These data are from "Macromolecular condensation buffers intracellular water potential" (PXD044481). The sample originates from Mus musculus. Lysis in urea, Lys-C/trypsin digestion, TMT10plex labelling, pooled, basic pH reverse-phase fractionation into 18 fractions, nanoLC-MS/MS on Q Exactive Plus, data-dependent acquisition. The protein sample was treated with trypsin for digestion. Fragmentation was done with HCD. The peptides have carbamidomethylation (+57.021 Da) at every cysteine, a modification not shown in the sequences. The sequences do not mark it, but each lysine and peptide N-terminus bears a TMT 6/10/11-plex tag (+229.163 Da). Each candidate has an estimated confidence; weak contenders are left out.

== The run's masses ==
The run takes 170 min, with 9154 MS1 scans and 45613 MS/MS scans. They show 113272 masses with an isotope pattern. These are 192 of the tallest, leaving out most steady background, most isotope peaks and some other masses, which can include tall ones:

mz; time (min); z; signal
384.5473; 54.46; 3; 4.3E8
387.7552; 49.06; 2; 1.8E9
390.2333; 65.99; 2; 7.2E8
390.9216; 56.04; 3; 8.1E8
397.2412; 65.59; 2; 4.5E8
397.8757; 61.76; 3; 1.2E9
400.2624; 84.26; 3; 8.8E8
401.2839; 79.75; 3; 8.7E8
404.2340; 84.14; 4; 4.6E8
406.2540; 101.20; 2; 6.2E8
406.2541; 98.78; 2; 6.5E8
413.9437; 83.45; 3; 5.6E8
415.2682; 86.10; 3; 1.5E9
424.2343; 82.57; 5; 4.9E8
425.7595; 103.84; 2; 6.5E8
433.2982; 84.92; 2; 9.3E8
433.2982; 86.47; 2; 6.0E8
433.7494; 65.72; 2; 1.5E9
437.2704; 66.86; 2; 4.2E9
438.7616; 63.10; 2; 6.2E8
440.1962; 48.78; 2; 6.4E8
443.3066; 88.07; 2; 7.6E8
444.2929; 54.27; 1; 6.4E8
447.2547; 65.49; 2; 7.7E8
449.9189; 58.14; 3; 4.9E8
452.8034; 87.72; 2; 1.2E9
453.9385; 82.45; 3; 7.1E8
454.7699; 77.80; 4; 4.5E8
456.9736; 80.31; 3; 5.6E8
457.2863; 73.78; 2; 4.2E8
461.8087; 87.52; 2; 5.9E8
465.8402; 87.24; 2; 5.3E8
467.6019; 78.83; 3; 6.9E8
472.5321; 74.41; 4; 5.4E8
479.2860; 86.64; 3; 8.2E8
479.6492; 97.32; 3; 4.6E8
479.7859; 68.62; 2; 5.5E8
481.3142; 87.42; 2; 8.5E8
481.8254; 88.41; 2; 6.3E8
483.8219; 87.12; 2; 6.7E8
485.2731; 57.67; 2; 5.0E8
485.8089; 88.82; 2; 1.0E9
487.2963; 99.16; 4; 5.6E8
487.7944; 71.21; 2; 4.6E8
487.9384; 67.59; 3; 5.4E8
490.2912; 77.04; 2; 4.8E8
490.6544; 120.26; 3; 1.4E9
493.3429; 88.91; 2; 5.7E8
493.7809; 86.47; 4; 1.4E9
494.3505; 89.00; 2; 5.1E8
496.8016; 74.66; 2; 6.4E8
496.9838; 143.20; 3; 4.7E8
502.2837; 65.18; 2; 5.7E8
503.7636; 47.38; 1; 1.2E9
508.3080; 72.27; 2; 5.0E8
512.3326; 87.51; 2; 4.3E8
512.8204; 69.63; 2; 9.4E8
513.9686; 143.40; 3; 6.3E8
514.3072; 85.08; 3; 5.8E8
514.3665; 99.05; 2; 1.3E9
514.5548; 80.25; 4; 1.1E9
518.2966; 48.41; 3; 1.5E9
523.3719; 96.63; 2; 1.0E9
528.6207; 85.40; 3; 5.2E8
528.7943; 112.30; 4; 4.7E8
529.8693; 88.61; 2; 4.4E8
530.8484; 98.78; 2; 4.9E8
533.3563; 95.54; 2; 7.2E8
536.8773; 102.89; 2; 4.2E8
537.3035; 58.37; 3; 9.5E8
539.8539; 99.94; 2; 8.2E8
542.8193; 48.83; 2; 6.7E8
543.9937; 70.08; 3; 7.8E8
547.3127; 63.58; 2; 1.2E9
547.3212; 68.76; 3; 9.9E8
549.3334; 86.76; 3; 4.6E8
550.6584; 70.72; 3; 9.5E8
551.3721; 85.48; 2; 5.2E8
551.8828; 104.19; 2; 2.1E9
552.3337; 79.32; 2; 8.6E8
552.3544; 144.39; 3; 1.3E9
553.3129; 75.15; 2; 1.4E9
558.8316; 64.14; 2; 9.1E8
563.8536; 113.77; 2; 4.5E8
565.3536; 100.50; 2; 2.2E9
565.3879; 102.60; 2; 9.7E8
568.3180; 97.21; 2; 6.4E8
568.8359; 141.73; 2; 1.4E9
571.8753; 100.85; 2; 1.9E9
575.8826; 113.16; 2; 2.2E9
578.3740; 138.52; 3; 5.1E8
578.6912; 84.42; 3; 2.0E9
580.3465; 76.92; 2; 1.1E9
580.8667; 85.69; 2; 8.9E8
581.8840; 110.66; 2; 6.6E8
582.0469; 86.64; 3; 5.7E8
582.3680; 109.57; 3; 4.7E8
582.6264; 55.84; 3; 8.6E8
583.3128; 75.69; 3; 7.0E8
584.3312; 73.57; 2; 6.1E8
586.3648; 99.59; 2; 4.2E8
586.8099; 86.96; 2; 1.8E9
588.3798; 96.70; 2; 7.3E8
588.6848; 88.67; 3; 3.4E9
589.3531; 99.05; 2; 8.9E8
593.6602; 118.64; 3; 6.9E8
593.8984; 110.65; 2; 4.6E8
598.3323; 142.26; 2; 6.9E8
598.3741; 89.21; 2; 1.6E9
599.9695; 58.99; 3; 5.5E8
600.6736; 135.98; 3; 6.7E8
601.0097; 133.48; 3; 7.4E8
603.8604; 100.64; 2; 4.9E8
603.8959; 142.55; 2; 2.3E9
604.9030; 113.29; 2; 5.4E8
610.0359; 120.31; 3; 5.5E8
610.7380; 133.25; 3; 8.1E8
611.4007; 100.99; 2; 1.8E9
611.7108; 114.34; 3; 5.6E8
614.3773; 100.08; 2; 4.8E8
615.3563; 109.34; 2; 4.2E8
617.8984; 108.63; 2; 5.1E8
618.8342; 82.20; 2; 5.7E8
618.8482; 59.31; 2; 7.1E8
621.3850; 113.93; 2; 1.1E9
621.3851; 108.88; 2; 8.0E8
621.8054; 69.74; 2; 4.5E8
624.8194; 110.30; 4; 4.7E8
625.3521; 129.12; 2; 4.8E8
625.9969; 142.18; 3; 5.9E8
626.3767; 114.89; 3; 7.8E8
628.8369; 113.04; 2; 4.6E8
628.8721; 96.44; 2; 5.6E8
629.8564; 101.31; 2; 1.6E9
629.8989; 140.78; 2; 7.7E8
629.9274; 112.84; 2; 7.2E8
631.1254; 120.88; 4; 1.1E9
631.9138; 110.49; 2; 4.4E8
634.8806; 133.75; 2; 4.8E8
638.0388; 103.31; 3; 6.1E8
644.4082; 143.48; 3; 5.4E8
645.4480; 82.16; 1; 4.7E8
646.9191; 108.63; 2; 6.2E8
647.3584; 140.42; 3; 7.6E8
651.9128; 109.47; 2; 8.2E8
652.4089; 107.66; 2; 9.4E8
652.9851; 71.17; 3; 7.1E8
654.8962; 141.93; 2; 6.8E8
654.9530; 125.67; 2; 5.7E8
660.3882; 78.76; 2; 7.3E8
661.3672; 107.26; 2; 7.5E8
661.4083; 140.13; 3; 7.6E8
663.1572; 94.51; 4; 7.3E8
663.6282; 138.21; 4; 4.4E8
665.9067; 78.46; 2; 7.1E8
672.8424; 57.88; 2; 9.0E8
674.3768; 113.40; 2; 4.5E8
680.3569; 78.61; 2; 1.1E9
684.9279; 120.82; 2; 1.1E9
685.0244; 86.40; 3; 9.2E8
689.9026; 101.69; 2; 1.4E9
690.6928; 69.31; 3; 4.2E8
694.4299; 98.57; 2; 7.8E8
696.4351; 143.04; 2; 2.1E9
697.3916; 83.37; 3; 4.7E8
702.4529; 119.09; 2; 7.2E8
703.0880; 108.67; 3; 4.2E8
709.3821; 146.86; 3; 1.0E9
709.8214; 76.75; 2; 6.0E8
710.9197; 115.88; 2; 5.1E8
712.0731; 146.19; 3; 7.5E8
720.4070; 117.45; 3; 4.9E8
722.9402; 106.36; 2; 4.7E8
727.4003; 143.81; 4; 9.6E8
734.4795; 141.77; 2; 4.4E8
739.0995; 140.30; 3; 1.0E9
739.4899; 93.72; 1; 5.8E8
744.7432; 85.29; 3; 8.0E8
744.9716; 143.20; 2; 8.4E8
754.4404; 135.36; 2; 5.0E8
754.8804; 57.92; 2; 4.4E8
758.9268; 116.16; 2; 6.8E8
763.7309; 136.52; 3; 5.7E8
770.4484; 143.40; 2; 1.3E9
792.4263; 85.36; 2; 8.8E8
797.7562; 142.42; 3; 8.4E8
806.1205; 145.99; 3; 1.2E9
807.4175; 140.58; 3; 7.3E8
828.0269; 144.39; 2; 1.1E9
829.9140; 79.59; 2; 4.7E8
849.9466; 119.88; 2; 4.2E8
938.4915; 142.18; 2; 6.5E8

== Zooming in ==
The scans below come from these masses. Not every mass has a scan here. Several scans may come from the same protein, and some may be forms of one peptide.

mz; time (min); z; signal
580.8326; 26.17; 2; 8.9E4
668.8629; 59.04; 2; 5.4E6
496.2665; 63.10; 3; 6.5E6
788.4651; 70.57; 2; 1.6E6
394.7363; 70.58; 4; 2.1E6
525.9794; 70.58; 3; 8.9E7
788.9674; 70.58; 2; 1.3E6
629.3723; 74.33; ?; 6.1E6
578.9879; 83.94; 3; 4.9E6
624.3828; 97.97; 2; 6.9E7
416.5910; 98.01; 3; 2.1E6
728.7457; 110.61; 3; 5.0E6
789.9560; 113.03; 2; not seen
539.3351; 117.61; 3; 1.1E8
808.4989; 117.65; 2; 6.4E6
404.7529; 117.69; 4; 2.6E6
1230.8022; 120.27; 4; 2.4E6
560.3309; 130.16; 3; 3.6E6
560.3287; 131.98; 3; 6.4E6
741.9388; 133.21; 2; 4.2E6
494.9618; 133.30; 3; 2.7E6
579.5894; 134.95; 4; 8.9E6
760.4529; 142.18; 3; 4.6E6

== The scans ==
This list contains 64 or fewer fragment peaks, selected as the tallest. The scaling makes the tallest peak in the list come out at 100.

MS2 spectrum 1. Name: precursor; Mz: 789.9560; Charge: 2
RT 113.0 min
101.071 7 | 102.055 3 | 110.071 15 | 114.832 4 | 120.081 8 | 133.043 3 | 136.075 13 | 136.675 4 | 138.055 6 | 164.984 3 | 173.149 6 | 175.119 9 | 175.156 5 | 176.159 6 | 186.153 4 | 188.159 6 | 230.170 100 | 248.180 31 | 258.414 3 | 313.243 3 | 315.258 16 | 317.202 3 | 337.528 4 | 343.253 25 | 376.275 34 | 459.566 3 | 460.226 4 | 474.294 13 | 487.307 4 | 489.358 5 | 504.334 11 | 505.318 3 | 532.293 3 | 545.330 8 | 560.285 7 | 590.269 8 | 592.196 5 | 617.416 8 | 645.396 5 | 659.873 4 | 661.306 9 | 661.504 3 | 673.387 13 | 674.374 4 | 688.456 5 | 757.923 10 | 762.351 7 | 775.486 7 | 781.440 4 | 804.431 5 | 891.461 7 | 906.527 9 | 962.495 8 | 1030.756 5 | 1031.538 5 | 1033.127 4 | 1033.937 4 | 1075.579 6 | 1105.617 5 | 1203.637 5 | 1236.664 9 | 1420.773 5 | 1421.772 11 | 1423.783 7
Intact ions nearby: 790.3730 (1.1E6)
Fragment annotation:
101.071: Q immonium
230.170: cleaved tag
315.258: a1
343.253: b1
376.275: y1
474.294: b2
487.307: y2-NH3
504.334: y2
545.330: b3
617.416: y3
645.396: a4
673.387: b4
688.456: y4
775.486: y5
781.440: prec-NH3²⁺
804.431: b5
891.461: b6
906.527: y6
962.495: b7
1075.579: b8
1105.617: y8
1203.637: b9
1236.664: y9
ID: IMAQMSALQK (99%)
Source protein: E3 ubiquitin-protein ligase UBR1 (Ubr1, O70481)

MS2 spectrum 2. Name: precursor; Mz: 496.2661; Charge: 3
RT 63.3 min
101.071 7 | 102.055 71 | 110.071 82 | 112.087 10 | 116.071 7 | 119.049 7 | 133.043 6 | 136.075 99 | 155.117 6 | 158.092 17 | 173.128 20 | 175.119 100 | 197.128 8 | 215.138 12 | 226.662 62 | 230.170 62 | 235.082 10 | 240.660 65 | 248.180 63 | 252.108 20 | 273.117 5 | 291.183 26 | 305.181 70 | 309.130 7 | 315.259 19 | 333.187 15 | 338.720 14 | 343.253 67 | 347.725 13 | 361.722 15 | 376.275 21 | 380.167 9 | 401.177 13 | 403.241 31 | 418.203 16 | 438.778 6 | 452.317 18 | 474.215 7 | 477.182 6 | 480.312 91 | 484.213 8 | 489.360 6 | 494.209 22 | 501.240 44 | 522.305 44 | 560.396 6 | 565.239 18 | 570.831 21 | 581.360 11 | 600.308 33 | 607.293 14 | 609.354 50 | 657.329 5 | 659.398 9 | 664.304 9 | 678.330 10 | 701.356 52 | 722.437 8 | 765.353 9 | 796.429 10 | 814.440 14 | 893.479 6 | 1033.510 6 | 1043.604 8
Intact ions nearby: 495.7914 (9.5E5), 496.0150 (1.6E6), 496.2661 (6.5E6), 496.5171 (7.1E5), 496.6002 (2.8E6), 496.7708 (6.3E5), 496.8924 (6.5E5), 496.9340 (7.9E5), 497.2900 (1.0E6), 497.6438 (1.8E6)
Fragment annotation:
101.071: Q immonium
102.055: E immonium
110.071: H immonium
112.087: R-NH3 immonium
158.092: y1-NH3
175.119: y1
197.128: internal-LT-H2O
215.138: internal-LT
230.170: cleaved tag
240.660: b2²⁺
273.117: y2-NH3
305.181: b3²⁺
315.259: a1
343.253: b1
361.722: b4²⁺
401.177: y3-NH3
403.241: b5-H2O²⁺
418.203: y3
452.317: a2
480.312: b2
501.240: y4-CH4SO
565.239: y4
581.360: a3
600.308: y5-CH4SO
609.354: b3
664.304: y5
701.356: y6-CH4SO
722.437: b4
765.353: y6
814.440: y7-CH4SO
ID: LHELTVM(+15.99)QDR (99%)
Source protein: Kinesin-1 heavy chain (Kif5b, Q61768)

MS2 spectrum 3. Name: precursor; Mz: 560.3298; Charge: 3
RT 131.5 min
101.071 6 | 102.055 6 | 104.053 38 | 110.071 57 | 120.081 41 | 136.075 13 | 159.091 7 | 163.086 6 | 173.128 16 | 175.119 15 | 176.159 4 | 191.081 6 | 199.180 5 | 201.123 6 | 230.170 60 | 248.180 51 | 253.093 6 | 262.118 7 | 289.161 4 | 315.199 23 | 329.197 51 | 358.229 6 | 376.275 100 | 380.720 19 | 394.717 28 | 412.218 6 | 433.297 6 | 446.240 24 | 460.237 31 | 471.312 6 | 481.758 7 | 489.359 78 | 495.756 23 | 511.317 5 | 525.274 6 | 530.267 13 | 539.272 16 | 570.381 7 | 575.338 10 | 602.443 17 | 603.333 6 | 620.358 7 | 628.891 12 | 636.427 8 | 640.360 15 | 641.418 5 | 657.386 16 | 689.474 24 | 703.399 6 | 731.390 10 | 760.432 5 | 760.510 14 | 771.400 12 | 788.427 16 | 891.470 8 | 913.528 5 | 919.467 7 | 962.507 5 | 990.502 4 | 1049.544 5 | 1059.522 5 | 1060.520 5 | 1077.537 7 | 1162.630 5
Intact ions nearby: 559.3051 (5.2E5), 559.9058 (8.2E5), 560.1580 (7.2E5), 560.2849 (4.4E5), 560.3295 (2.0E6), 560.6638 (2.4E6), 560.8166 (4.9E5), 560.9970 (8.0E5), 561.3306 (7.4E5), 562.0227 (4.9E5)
Fragment annotation:
102.055: E immonium
104.053: M immonium
173.128: internal-SL-CO
201.123: internal-SL
230.170: cleaved tag
329.197: b4²⁺
376.275: y1
394.717: b5²⁺
460.237: b6²⁺
489.359: y2
495.756: b7²⁺
511.317: b3-NH3
530.267: b8-H2O²⁺
539.272: b8²⁺
602.443: y3
640.360: b4-NH3
657.386: b4
689.474: y4
760.432: a5
760.510: y5
771.400: b5-NH3
788.427: b5
891.470: a6
919.467: b6
962.507: a7
990.502: b7
1049.544: a8
1059.522: b8-H2O
1060.520: b8-H2O+i
1077.537: b8
ID: RAAEMMASLLK (99%)
Source protein: Kinesin-1 heavy chain (Kif5b, Q61768)

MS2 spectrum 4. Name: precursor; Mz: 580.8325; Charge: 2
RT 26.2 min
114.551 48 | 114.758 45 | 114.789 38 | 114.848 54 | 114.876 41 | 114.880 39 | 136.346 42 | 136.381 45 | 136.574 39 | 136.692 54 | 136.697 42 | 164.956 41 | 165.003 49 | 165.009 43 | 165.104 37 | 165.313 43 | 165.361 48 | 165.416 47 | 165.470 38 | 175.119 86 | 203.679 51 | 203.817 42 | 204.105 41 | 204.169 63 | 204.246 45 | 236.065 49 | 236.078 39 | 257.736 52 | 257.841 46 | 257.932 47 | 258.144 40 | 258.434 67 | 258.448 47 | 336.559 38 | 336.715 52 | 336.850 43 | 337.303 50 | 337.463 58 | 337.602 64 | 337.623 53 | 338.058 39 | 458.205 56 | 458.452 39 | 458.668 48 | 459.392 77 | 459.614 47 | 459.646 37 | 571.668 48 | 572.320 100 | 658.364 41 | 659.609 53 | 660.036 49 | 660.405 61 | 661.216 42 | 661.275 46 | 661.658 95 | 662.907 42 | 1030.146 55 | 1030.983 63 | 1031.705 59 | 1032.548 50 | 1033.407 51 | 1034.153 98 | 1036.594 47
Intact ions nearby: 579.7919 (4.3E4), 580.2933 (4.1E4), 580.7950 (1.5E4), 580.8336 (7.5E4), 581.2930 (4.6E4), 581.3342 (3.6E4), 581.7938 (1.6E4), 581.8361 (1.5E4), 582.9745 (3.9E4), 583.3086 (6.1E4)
Fragment annotation: none
ID: unassigned

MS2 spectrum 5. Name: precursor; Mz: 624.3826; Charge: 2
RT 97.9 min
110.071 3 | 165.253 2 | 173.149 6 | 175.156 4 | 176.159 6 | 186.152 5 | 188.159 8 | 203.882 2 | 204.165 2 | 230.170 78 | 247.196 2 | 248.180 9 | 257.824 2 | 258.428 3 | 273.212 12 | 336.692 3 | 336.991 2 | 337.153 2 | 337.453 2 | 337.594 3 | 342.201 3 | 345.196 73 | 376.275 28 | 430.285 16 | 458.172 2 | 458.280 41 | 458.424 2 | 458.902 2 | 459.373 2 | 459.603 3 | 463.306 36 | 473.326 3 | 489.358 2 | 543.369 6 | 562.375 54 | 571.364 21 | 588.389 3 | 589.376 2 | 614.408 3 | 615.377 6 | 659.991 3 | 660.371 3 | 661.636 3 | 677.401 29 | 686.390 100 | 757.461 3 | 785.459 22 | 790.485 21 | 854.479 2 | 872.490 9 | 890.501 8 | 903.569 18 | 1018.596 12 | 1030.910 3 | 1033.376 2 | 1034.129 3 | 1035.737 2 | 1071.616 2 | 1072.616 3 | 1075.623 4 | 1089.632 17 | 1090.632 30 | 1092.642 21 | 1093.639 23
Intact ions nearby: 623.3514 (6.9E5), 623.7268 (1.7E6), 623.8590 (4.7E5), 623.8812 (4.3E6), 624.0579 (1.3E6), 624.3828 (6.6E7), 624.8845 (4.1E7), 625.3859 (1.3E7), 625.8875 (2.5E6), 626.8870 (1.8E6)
Fragment annotation:
230.170: cleaved tag
342.201: internal-LLD
345.196: b1
376.275: y1
430.285: a2
458.280: b2
463.306: y2
543.369: a3
562.375: y3
571.364: b3
615.377: prec-H2O²⁺
660.371: y4-NH3
677.401: y4
686.390: b4
757.461: a5
785.459: b5
790.485: y5
854.479: b6-H2O
872.490: b6
903.569: y6
ID: DLLDVSK (99%)
Source protein: Kinesin-1 heavy chain (Kif5b, Q61768) (or a close relative)

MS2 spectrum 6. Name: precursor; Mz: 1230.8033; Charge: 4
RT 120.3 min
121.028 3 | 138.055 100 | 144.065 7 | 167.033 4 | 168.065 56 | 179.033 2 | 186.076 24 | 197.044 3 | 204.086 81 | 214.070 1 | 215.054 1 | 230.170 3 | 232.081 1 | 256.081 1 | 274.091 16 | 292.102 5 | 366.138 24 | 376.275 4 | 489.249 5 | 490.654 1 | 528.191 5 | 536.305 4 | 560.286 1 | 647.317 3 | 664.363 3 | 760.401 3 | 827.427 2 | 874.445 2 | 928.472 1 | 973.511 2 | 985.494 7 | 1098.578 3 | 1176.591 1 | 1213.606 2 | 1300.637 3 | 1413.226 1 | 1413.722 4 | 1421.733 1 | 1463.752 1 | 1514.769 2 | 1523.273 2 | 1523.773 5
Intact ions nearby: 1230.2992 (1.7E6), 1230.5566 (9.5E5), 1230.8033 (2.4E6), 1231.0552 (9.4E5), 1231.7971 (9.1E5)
Fragment annotation:
138.055: ox HexNAc fragment
144.065: ox HexNAc fragment
168.065: ox HexNAc-2H2O
186.076: ox HexNAc-H2O
204.086: ox HexNAc
230.170: cleaved tag
274.091: ox NeuAc-H2O
292.102: ox NeuAc
366.138: ox HexHexNAc
376.275: y1
489.249: b3
528.191: ox Hex2HexNAc
536.305: y2
560.286: b4
647.317: b5
664.363: y3
760.401: b6
827.427: y4
874.445: b7
928.472: y5
973.511: b8
985.494: y6
1098.578: y7
1213.606: y8
1300.637: y9
1413.722: y10
1421.733: Y0²⁺
1523.273: Y1²⁺
1523.773: y11-H2O
ID: SGDASIN(+2075.73)VTNLQLSDIGTYQCK as its M+2 isotope (90%)
Source protein: Coxsackievirus and adenovirus receptor homolog (Cxadr, P97792)

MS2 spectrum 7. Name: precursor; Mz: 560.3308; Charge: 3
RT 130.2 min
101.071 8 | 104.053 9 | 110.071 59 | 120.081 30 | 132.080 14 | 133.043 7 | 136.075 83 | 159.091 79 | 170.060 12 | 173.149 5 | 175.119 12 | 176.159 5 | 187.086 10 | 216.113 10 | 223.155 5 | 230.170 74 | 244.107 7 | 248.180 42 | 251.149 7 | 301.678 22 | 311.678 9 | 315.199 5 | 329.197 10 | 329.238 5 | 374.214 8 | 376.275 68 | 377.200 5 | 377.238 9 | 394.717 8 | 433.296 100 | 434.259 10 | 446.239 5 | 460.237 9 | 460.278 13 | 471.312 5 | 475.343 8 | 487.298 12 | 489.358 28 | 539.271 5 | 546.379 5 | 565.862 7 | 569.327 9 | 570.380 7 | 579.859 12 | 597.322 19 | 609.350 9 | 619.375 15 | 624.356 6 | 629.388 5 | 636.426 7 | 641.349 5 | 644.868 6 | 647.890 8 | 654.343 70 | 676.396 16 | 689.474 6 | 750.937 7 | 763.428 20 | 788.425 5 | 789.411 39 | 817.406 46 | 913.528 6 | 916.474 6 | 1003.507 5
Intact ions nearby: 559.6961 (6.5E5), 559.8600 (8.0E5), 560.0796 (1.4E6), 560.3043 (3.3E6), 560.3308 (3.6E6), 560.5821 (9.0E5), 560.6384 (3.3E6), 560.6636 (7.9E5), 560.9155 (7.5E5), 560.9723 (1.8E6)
The same precursor as scan 3. The peaks in common include scan 3's b4²⁺, b5, b5²⁺, b6²⁺, b8²⁺, y1, y2 and y4.
Fragment annotation:
104.053: M immonium
230.170: cleaved tag
329.197: b4²⁺
376.275: y1
394.717: b5²⁺
460.237: b6²⁺
489.358: y2
539.271: b8²⁺
689.474: y4
788.425: b5
ID: RAAEMMASLLK (90%)
Source protein: Kinesin-1 heavy chain (Kif5b, Q61768)

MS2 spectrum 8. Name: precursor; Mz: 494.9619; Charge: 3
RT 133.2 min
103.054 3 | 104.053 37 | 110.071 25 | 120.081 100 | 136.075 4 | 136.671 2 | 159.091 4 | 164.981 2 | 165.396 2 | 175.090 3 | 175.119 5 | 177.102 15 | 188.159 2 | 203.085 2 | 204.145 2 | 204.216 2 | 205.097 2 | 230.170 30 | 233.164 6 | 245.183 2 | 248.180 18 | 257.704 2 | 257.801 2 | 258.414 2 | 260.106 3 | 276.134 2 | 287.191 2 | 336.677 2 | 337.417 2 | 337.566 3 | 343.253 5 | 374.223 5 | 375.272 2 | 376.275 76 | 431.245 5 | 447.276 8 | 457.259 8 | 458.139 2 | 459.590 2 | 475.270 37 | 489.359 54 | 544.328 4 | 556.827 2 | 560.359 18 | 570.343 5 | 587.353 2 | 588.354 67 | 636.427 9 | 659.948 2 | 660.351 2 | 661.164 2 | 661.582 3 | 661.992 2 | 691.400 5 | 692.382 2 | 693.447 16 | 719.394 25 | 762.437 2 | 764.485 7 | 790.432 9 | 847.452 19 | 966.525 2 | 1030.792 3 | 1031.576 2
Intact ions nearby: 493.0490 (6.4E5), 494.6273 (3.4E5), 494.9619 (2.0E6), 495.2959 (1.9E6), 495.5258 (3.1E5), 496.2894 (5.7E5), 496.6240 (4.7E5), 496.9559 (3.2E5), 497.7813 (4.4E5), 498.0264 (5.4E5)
Fragment annotation:
104.053: M immonium
120.081: F immonium
175.090: internal-MA-CO
177.102: internal-GF-CO
203.085: internal-MA
205.097: internal-GF
230.170: cleaved tag
245.183: y2²⁺
260.106: internal-MAG
276.134: internal-AGF
287.191: b1
374.223: b2
376.275: y1
447.276: a3
457.259: b3-H2O
475.270: b3
489.359: y2
560.359: a4
570.343: b4-H2O
588.354: b4
636.427: y3
691.400: a5
693.447: y4
719.394: b5
762.437: a6
764.485: y5
790.432: b6
847.452: b7
ID: GSTLMAGFLK (99%)
Source protein: Sodium/myo-inositol cotransporter (Slc5a3, Q9JKZ2)

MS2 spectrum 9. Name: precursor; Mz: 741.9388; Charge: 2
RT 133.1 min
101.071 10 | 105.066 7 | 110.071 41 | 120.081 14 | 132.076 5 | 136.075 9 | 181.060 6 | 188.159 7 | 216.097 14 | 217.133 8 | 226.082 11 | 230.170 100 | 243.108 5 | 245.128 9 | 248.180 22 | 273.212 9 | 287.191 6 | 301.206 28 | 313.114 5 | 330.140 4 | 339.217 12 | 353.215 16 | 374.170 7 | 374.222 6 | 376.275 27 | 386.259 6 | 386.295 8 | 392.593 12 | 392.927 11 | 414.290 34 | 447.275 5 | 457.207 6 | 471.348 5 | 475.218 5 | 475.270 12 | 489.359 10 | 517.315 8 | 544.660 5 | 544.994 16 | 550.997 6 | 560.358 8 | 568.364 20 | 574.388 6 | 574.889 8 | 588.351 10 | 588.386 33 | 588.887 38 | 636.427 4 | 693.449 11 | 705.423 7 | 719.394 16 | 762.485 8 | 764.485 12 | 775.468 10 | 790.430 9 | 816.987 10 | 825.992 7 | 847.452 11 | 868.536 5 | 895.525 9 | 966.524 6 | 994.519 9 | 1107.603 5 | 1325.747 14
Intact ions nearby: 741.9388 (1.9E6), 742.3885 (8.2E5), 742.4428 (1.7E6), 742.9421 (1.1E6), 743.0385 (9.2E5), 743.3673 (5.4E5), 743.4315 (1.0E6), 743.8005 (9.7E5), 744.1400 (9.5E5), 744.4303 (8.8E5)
Same neutral mass as scan 8, in a different charge state and at about the same time. Recurring here: scan 8's b5, b6, b7, y1, y2, y3, y4 and y5.
Fragment annotation:
120.081: F immonium
230.170: cleaved tag
287.191: b1
374.222: b2
376.275: y1
447.275: a3
471.348: y2-H2O
475.270: b3
489.359: y2
560.358: a4
588.351: b4
636.427: y3
693.449: y4
719.394: b5
764.485: y5
790.430: b6
847.452: b7
895.525: y6
966.524: a8
994.519: b8
1107.603: b9
ID: GSTLMAGFLK (99%)
Source protein: Sodium/myo-inositol cotransporter (Slc5a3, Q9JKZ2)

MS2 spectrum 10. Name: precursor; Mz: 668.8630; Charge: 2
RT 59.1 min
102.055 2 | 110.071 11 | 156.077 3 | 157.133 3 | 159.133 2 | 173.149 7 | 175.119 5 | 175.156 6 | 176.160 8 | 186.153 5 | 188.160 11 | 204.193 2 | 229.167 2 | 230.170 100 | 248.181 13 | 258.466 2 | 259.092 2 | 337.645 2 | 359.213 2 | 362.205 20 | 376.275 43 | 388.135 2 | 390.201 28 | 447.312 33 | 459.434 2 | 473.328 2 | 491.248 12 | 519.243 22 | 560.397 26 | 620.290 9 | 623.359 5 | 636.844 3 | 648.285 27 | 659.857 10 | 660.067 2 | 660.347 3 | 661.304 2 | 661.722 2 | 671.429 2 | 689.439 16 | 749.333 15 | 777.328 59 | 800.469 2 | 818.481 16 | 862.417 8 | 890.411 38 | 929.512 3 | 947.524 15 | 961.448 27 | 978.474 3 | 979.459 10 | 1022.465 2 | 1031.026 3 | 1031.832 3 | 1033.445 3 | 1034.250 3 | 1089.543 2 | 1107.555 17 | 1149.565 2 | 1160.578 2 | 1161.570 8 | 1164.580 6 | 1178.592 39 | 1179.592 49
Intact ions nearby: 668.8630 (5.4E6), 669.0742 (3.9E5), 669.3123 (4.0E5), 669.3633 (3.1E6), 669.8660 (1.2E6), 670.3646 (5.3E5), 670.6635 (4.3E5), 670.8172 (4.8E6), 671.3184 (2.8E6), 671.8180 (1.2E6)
Fragment annotation:
102.055: E immonium
230.170: cleaved tag
259.092: internal-EE
362.205: a1
376.275: y1
388.135: internal-EEE
390.201: b1
447.312: y2
491.248: a2
519.243: b2
560.397: y3
620.290: a3
648.285: b3
659.857: prec-H2O²⁺
660.347: prec-NH3²⁺
671.429: y4-H2O
689.439: y4
749.333: a4
777.328: b4
800.469: y5-H2O
818.481: y5
862.417: a5
890.411: b5
929.512: y6-H2O
947.524: y6
961.448: b6
ID: CEEELAK (99%)
Source protein: Kinesin-1 heavy chain (Kif5b, Q61768)

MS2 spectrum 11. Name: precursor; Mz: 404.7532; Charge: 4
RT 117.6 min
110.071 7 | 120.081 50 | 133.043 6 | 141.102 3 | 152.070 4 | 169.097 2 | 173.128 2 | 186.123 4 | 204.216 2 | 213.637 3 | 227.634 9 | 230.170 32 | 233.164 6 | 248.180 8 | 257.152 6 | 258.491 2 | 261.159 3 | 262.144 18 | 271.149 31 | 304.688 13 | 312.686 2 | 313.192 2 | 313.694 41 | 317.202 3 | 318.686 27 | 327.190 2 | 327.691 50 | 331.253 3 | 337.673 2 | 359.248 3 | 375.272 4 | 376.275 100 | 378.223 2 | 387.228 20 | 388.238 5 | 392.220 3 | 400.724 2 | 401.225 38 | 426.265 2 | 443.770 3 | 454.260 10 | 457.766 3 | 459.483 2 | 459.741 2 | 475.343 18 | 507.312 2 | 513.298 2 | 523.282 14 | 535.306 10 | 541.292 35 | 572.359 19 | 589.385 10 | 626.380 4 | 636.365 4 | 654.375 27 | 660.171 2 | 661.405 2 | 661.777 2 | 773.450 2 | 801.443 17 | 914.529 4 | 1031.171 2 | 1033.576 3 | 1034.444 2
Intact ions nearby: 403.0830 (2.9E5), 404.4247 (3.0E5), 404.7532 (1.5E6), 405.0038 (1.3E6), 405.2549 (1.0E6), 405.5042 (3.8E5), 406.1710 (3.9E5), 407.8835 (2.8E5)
Fragment annotation:
110.071: H immonium
120.081: F immonium
227.634: b2²⁺
230.170: cleaved tag
233.164: internal-IF-CO
261.159: internal-IF
262.144: b3-H2O²⁺
271.149: b3²⁺
317.202: b1
318.686: b4-H2O²⁺
327.691: b4²⁺
359.248: y1-NH3
376.275: y1
392.220: b5-H2O²⁺
401.225: b5²⁺
426.265: a2
454.260: b2
457.766: b6²⁺
475.343: y2
513.298: a3
523.282: b3-H2O
541.292: b3
572.359: y3-NH3
589.385: y3
626.380: a4
636.365: b4-H2O
654.375: b4
773.450: a5
801.443: b5
914.529: b6
ID: SHSIFLINVK (99%)
Source protein: Kinesin-1 heavy chain (Kif5b, Q61768)

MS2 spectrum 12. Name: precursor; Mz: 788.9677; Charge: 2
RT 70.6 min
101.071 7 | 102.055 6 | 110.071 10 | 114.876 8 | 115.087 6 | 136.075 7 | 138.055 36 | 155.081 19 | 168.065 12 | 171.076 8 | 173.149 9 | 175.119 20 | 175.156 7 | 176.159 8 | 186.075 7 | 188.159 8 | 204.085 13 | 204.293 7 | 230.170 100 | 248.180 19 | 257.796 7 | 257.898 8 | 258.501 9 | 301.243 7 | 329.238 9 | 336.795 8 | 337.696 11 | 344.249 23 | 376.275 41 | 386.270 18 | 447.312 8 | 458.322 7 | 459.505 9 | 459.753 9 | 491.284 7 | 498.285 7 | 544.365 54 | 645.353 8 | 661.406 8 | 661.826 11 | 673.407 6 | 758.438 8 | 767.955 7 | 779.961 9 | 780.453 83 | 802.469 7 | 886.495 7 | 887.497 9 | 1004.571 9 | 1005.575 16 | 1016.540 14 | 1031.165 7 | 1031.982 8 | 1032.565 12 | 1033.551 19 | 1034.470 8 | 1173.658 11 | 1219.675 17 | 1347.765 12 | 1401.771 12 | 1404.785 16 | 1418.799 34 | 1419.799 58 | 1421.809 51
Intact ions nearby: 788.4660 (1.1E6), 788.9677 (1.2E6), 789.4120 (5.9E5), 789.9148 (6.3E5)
Fragment annotation:
101.071: Q immonium
102.055: E immonium
230.170: cleaved tag
376.275: y1
386.270: b1
447.312: y2
498.285: b2-NH3
544.365: y3
645.353: b3-NH3
673.407: y4
758.438: b4-NH3
886.495: b5-NH3
887.497: b5-NH3+i
1004.571: a6
1005.575: a6+i
1032.565: b6
ID: REFIQEPAK as its M+1 isotope (98%)
Source protein: Protein arginine N-methyltransferase 5 (Prmt5, Q8CIG8)

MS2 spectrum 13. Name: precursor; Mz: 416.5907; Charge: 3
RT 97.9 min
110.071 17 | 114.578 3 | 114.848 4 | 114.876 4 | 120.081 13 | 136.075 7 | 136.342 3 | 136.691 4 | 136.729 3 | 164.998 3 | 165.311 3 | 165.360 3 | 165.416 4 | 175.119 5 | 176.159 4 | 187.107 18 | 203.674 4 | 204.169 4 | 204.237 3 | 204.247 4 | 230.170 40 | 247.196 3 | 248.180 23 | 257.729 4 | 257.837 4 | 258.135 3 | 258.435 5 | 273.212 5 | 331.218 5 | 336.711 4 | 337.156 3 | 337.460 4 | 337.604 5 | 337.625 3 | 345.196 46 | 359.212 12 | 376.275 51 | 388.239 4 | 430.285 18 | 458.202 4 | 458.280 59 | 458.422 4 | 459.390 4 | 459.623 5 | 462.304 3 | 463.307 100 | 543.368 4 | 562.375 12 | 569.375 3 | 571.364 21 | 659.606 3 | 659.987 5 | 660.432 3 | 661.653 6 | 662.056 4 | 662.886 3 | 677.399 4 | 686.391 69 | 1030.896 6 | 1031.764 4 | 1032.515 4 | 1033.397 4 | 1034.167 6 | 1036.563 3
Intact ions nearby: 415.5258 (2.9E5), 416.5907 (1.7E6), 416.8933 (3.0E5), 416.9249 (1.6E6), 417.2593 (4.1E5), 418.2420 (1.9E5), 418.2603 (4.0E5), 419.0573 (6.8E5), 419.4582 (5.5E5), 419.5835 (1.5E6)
The same neutral mass as scan 5, in a different charge state and at about the same time. Recurring here: scan 5's b1, b2, b3, b4, y1, y2, y3 and y4.
Fragment annotation:
187.107: internal-VS
230.170: cleaved tag
345.196: b1
376.275: y1
430.285: a2
458.280: b2
463.307: y2
543.368: a3
562.375: y3
571.364: b3
677.399: y4
686.391: b4
ID: DLLDVSK (98%)
Source protein: Kinesin-1 heavy chain (Kif5b, Q61768) (or a close relative)

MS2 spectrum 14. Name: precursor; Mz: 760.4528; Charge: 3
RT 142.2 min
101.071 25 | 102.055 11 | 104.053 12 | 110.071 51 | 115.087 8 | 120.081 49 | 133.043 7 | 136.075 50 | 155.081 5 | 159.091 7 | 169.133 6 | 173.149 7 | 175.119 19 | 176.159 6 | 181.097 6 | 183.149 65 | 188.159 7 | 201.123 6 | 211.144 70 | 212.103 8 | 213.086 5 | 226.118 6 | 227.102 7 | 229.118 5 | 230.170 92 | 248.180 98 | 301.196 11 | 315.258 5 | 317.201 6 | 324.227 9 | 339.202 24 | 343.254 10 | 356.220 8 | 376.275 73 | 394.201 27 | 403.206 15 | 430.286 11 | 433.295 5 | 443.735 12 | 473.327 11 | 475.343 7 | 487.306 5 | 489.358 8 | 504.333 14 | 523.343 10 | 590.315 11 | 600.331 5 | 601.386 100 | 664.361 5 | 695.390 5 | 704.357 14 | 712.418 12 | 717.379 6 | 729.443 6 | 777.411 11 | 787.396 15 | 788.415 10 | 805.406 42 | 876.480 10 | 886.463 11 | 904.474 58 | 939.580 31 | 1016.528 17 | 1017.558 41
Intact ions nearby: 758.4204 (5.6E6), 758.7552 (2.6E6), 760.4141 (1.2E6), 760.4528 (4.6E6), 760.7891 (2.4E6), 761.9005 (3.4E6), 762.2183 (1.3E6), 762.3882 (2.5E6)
Fragment annotation:
101.071: Q immonium
133.043: C(cam) immonium
230.170: cleaved tag
301.196: y3²⁺
317.201: b1
324.227: internal-IPI
339.202: internal-PLQ
376.275: y1
430.286: b2
487.306: y2-NH3
504.333: y2
590.315: b3
601.386: y3
704.357: b4
712.418: y4-NH3
729.443: y4
777.411: a5
787.396: b5-H2O
805.406: b5
876.480: a6
886.463: b6-H2O
904.474: b6
939.580: y6
1017.558: b7
ID: SLCNTVIPIIPLQPQK (99%)
Source protein: E3 ubiquitin-protein ligase UBR1 (Ubr1, O70481)

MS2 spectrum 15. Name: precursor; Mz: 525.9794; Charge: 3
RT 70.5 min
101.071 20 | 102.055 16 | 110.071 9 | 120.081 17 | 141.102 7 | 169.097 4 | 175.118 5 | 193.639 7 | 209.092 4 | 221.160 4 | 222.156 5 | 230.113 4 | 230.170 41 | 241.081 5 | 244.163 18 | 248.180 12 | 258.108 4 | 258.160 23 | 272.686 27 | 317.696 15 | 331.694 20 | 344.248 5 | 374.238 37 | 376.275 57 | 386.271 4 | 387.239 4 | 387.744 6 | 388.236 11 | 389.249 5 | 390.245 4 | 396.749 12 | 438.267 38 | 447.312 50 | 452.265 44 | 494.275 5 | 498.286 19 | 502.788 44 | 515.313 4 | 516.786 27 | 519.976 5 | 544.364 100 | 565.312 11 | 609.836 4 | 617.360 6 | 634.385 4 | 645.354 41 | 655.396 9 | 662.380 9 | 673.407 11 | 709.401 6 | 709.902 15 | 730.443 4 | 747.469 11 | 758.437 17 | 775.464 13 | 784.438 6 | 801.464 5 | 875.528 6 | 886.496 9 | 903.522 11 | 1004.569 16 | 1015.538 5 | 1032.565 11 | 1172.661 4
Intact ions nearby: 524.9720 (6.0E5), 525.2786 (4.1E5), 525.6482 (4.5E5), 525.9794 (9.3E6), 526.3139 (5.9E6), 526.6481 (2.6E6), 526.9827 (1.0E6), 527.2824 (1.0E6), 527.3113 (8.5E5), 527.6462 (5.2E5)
Fragment annotation:
101.071: Q immonium
102.055: E immonium
120.081: F immonium
141.102: internal-PA-CO
169.097: internal-PA
193.639: b1²⁺
230.113: internal-QE-CO
230.170: cleaved tag
258.108: internal-QE
258.160: b2²⁺
272.686: y3²⁺
331.694: b3²⁺
376.275: y1
386.271: b1
388.236: b4²⁺
447.312: y2
452.265: b5²⁺
498.286: b2-NH3
515.313: b2
516.786: b6²⁺
519.976: prec-H2O³⁺
544.364: y3
565.312: b7²⁺
634.385: a3
645.354: b3-NH3
655.396: y4-H2O
662.380: b3
673.407: y4
747.469: a4
758.437: b4-NH3
775.464: b4
784.438: y5-NH3
801.464: y5
875.528: a5
886.496: b5-NH3
903.522: b5
1004.569: a6
1015.538: b6-NH3
1032.565: b6
ID: REFIQEPAK (99%)
Source protein: Protein arginine N-methyltransferase 5 (Prmt5, Q8CIG8)

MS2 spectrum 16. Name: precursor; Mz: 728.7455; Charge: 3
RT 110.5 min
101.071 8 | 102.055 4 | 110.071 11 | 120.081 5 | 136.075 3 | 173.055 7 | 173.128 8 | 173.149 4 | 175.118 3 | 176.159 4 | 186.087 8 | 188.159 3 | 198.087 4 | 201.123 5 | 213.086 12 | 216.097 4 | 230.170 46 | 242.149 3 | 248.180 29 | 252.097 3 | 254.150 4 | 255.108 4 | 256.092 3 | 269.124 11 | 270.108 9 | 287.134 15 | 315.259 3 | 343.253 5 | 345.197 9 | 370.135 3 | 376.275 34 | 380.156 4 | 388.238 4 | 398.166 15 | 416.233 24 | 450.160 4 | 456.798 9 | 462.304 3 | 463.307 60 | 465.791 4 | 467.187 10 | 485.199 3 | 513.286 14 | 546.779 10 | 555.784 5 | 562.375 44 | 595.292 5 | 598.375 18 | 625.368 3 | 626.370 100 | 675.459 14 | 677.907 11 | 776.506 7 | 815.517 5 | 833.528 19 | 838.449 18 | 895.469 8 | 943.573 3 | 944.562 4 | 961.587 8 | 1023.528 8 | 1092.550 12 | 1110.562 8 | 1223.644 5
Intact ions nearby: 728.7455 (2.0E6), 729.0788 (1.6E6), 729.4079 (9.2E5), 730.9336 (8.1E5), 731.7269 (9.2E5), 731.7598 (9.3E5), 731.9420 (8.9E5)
Fragment annotation:
101.071: Q immonium
173.055: internal-DG
173.128: internal-SL-CO
186.087: internal-GQ
198.087: internal-QS-H2O
201.123: internal-SL
213.086: internal-PD
216.097: internal-QS
230.170: cleaved tag
242.149: internal-LQ
269.124: internal-QGT-H2O
270.108: internal-PDG
287.134: internal-QGT
345.197: b1
376.275: y1
388.238: a2
398.166: internal-PDGQ
416.233: b2
463.307: y2
485.199: internal-PDGQS
513.286: b3
562.375: y3
598.375: a4
626.370: b4
675.459: y4
776.506: y5
815.517: y6-H2O
833.528: y6
838.449: b6
895.469: b7
943.573: y7-H2O
944.562: y7-NH3
961.587: y7
1023.528: b8
1092.550: b9-H2O
1110.562: b9
1223.644: b10
ID: DAPLPDGQSLQGTLVSK (99%)
Source protein: Mediator of RNA polymerase II transcription subunit 1 (Med1, Q925J9)

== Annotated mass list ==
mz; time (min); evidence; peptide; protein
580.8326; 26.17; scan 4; unknown; -
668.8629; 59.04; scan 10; CEEELAK; Kif5b
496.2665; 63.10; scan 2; LHELTVM(+15.99)QDR; Kif5b
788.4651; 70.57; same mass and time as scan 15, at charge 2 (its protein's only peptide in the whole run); REFIQEPAK; Prmt5 (rests on one peptide)
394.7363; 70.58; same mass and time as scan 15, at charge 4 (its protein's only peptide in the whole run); REFIQEPAK; Prmt5 (rests on one peptide)
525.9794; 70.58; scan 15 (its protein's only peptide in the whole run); REFIQEPAK; Prmt5 (rests on one peptide)
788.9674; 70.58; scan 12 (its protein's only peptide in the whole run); REFIQEPAK as its M+1 isotope; Prmt5 (rests on one peptide)
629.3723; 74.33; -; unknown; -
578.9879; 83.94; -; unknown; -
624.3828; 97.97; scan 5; DLLDVSK; Kif5b (or a close relative)
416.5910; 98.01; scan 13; DLLDVSK; Kif5b (or a close relative)
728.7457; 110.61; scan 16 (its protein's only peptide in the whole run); DAPLPDGQSLQGTLVSK; Med1 (rests on one peptide)
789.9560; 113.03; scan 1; IMAQMSALQK; Ubr1
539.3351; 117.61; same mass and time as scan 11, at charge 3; SHSIFLINVK; Kif5b
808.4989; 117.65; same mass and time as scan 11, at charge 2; SHSIFLINVK; Kif5b
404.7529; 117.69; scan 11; SHSIFLINVK; Kif5b
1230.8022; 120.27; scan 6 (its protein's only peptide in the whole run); SGDASIN(+2075.73)VTNLQLSDIGTYQCK as its M+2 isotope; Cxadr (rests on one peptide)
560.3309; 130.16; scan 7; RAAEMMASLLK; Kif5b
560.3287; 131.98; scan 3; RAAEMMASLLK; Kif5b
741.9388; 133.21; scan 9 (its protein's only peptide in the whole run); GSTLMAGFLK; Slc5a3 (rests on one peptide)
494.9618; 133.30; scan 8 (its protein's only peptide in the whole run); GSTLMAGFLK; Slc5a3 (rests on one peptide)
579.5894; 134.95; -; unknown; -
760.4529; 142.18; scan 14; SLCNTVIPIIPLQPQK; Ubr1

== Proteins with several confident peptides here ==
- Scans 1 and 14: 2 peptides of E3 ubiquitin-protein ligase UBR1 (Ubr1, O70481). These scans cover residues 1036-1045 and 1205-1220 of its 1757 residues.
- Scans 2, 3, 5, 7, 10, 11 and 13: 5 peptides of Kinesin-1 heavy chain (Kif5b, Q61768). These scans cover residues 144-150, 204-213, 421-427, 550-560 and 765-774 of its 963 residues. 1 of the peptides could also come from a close relative.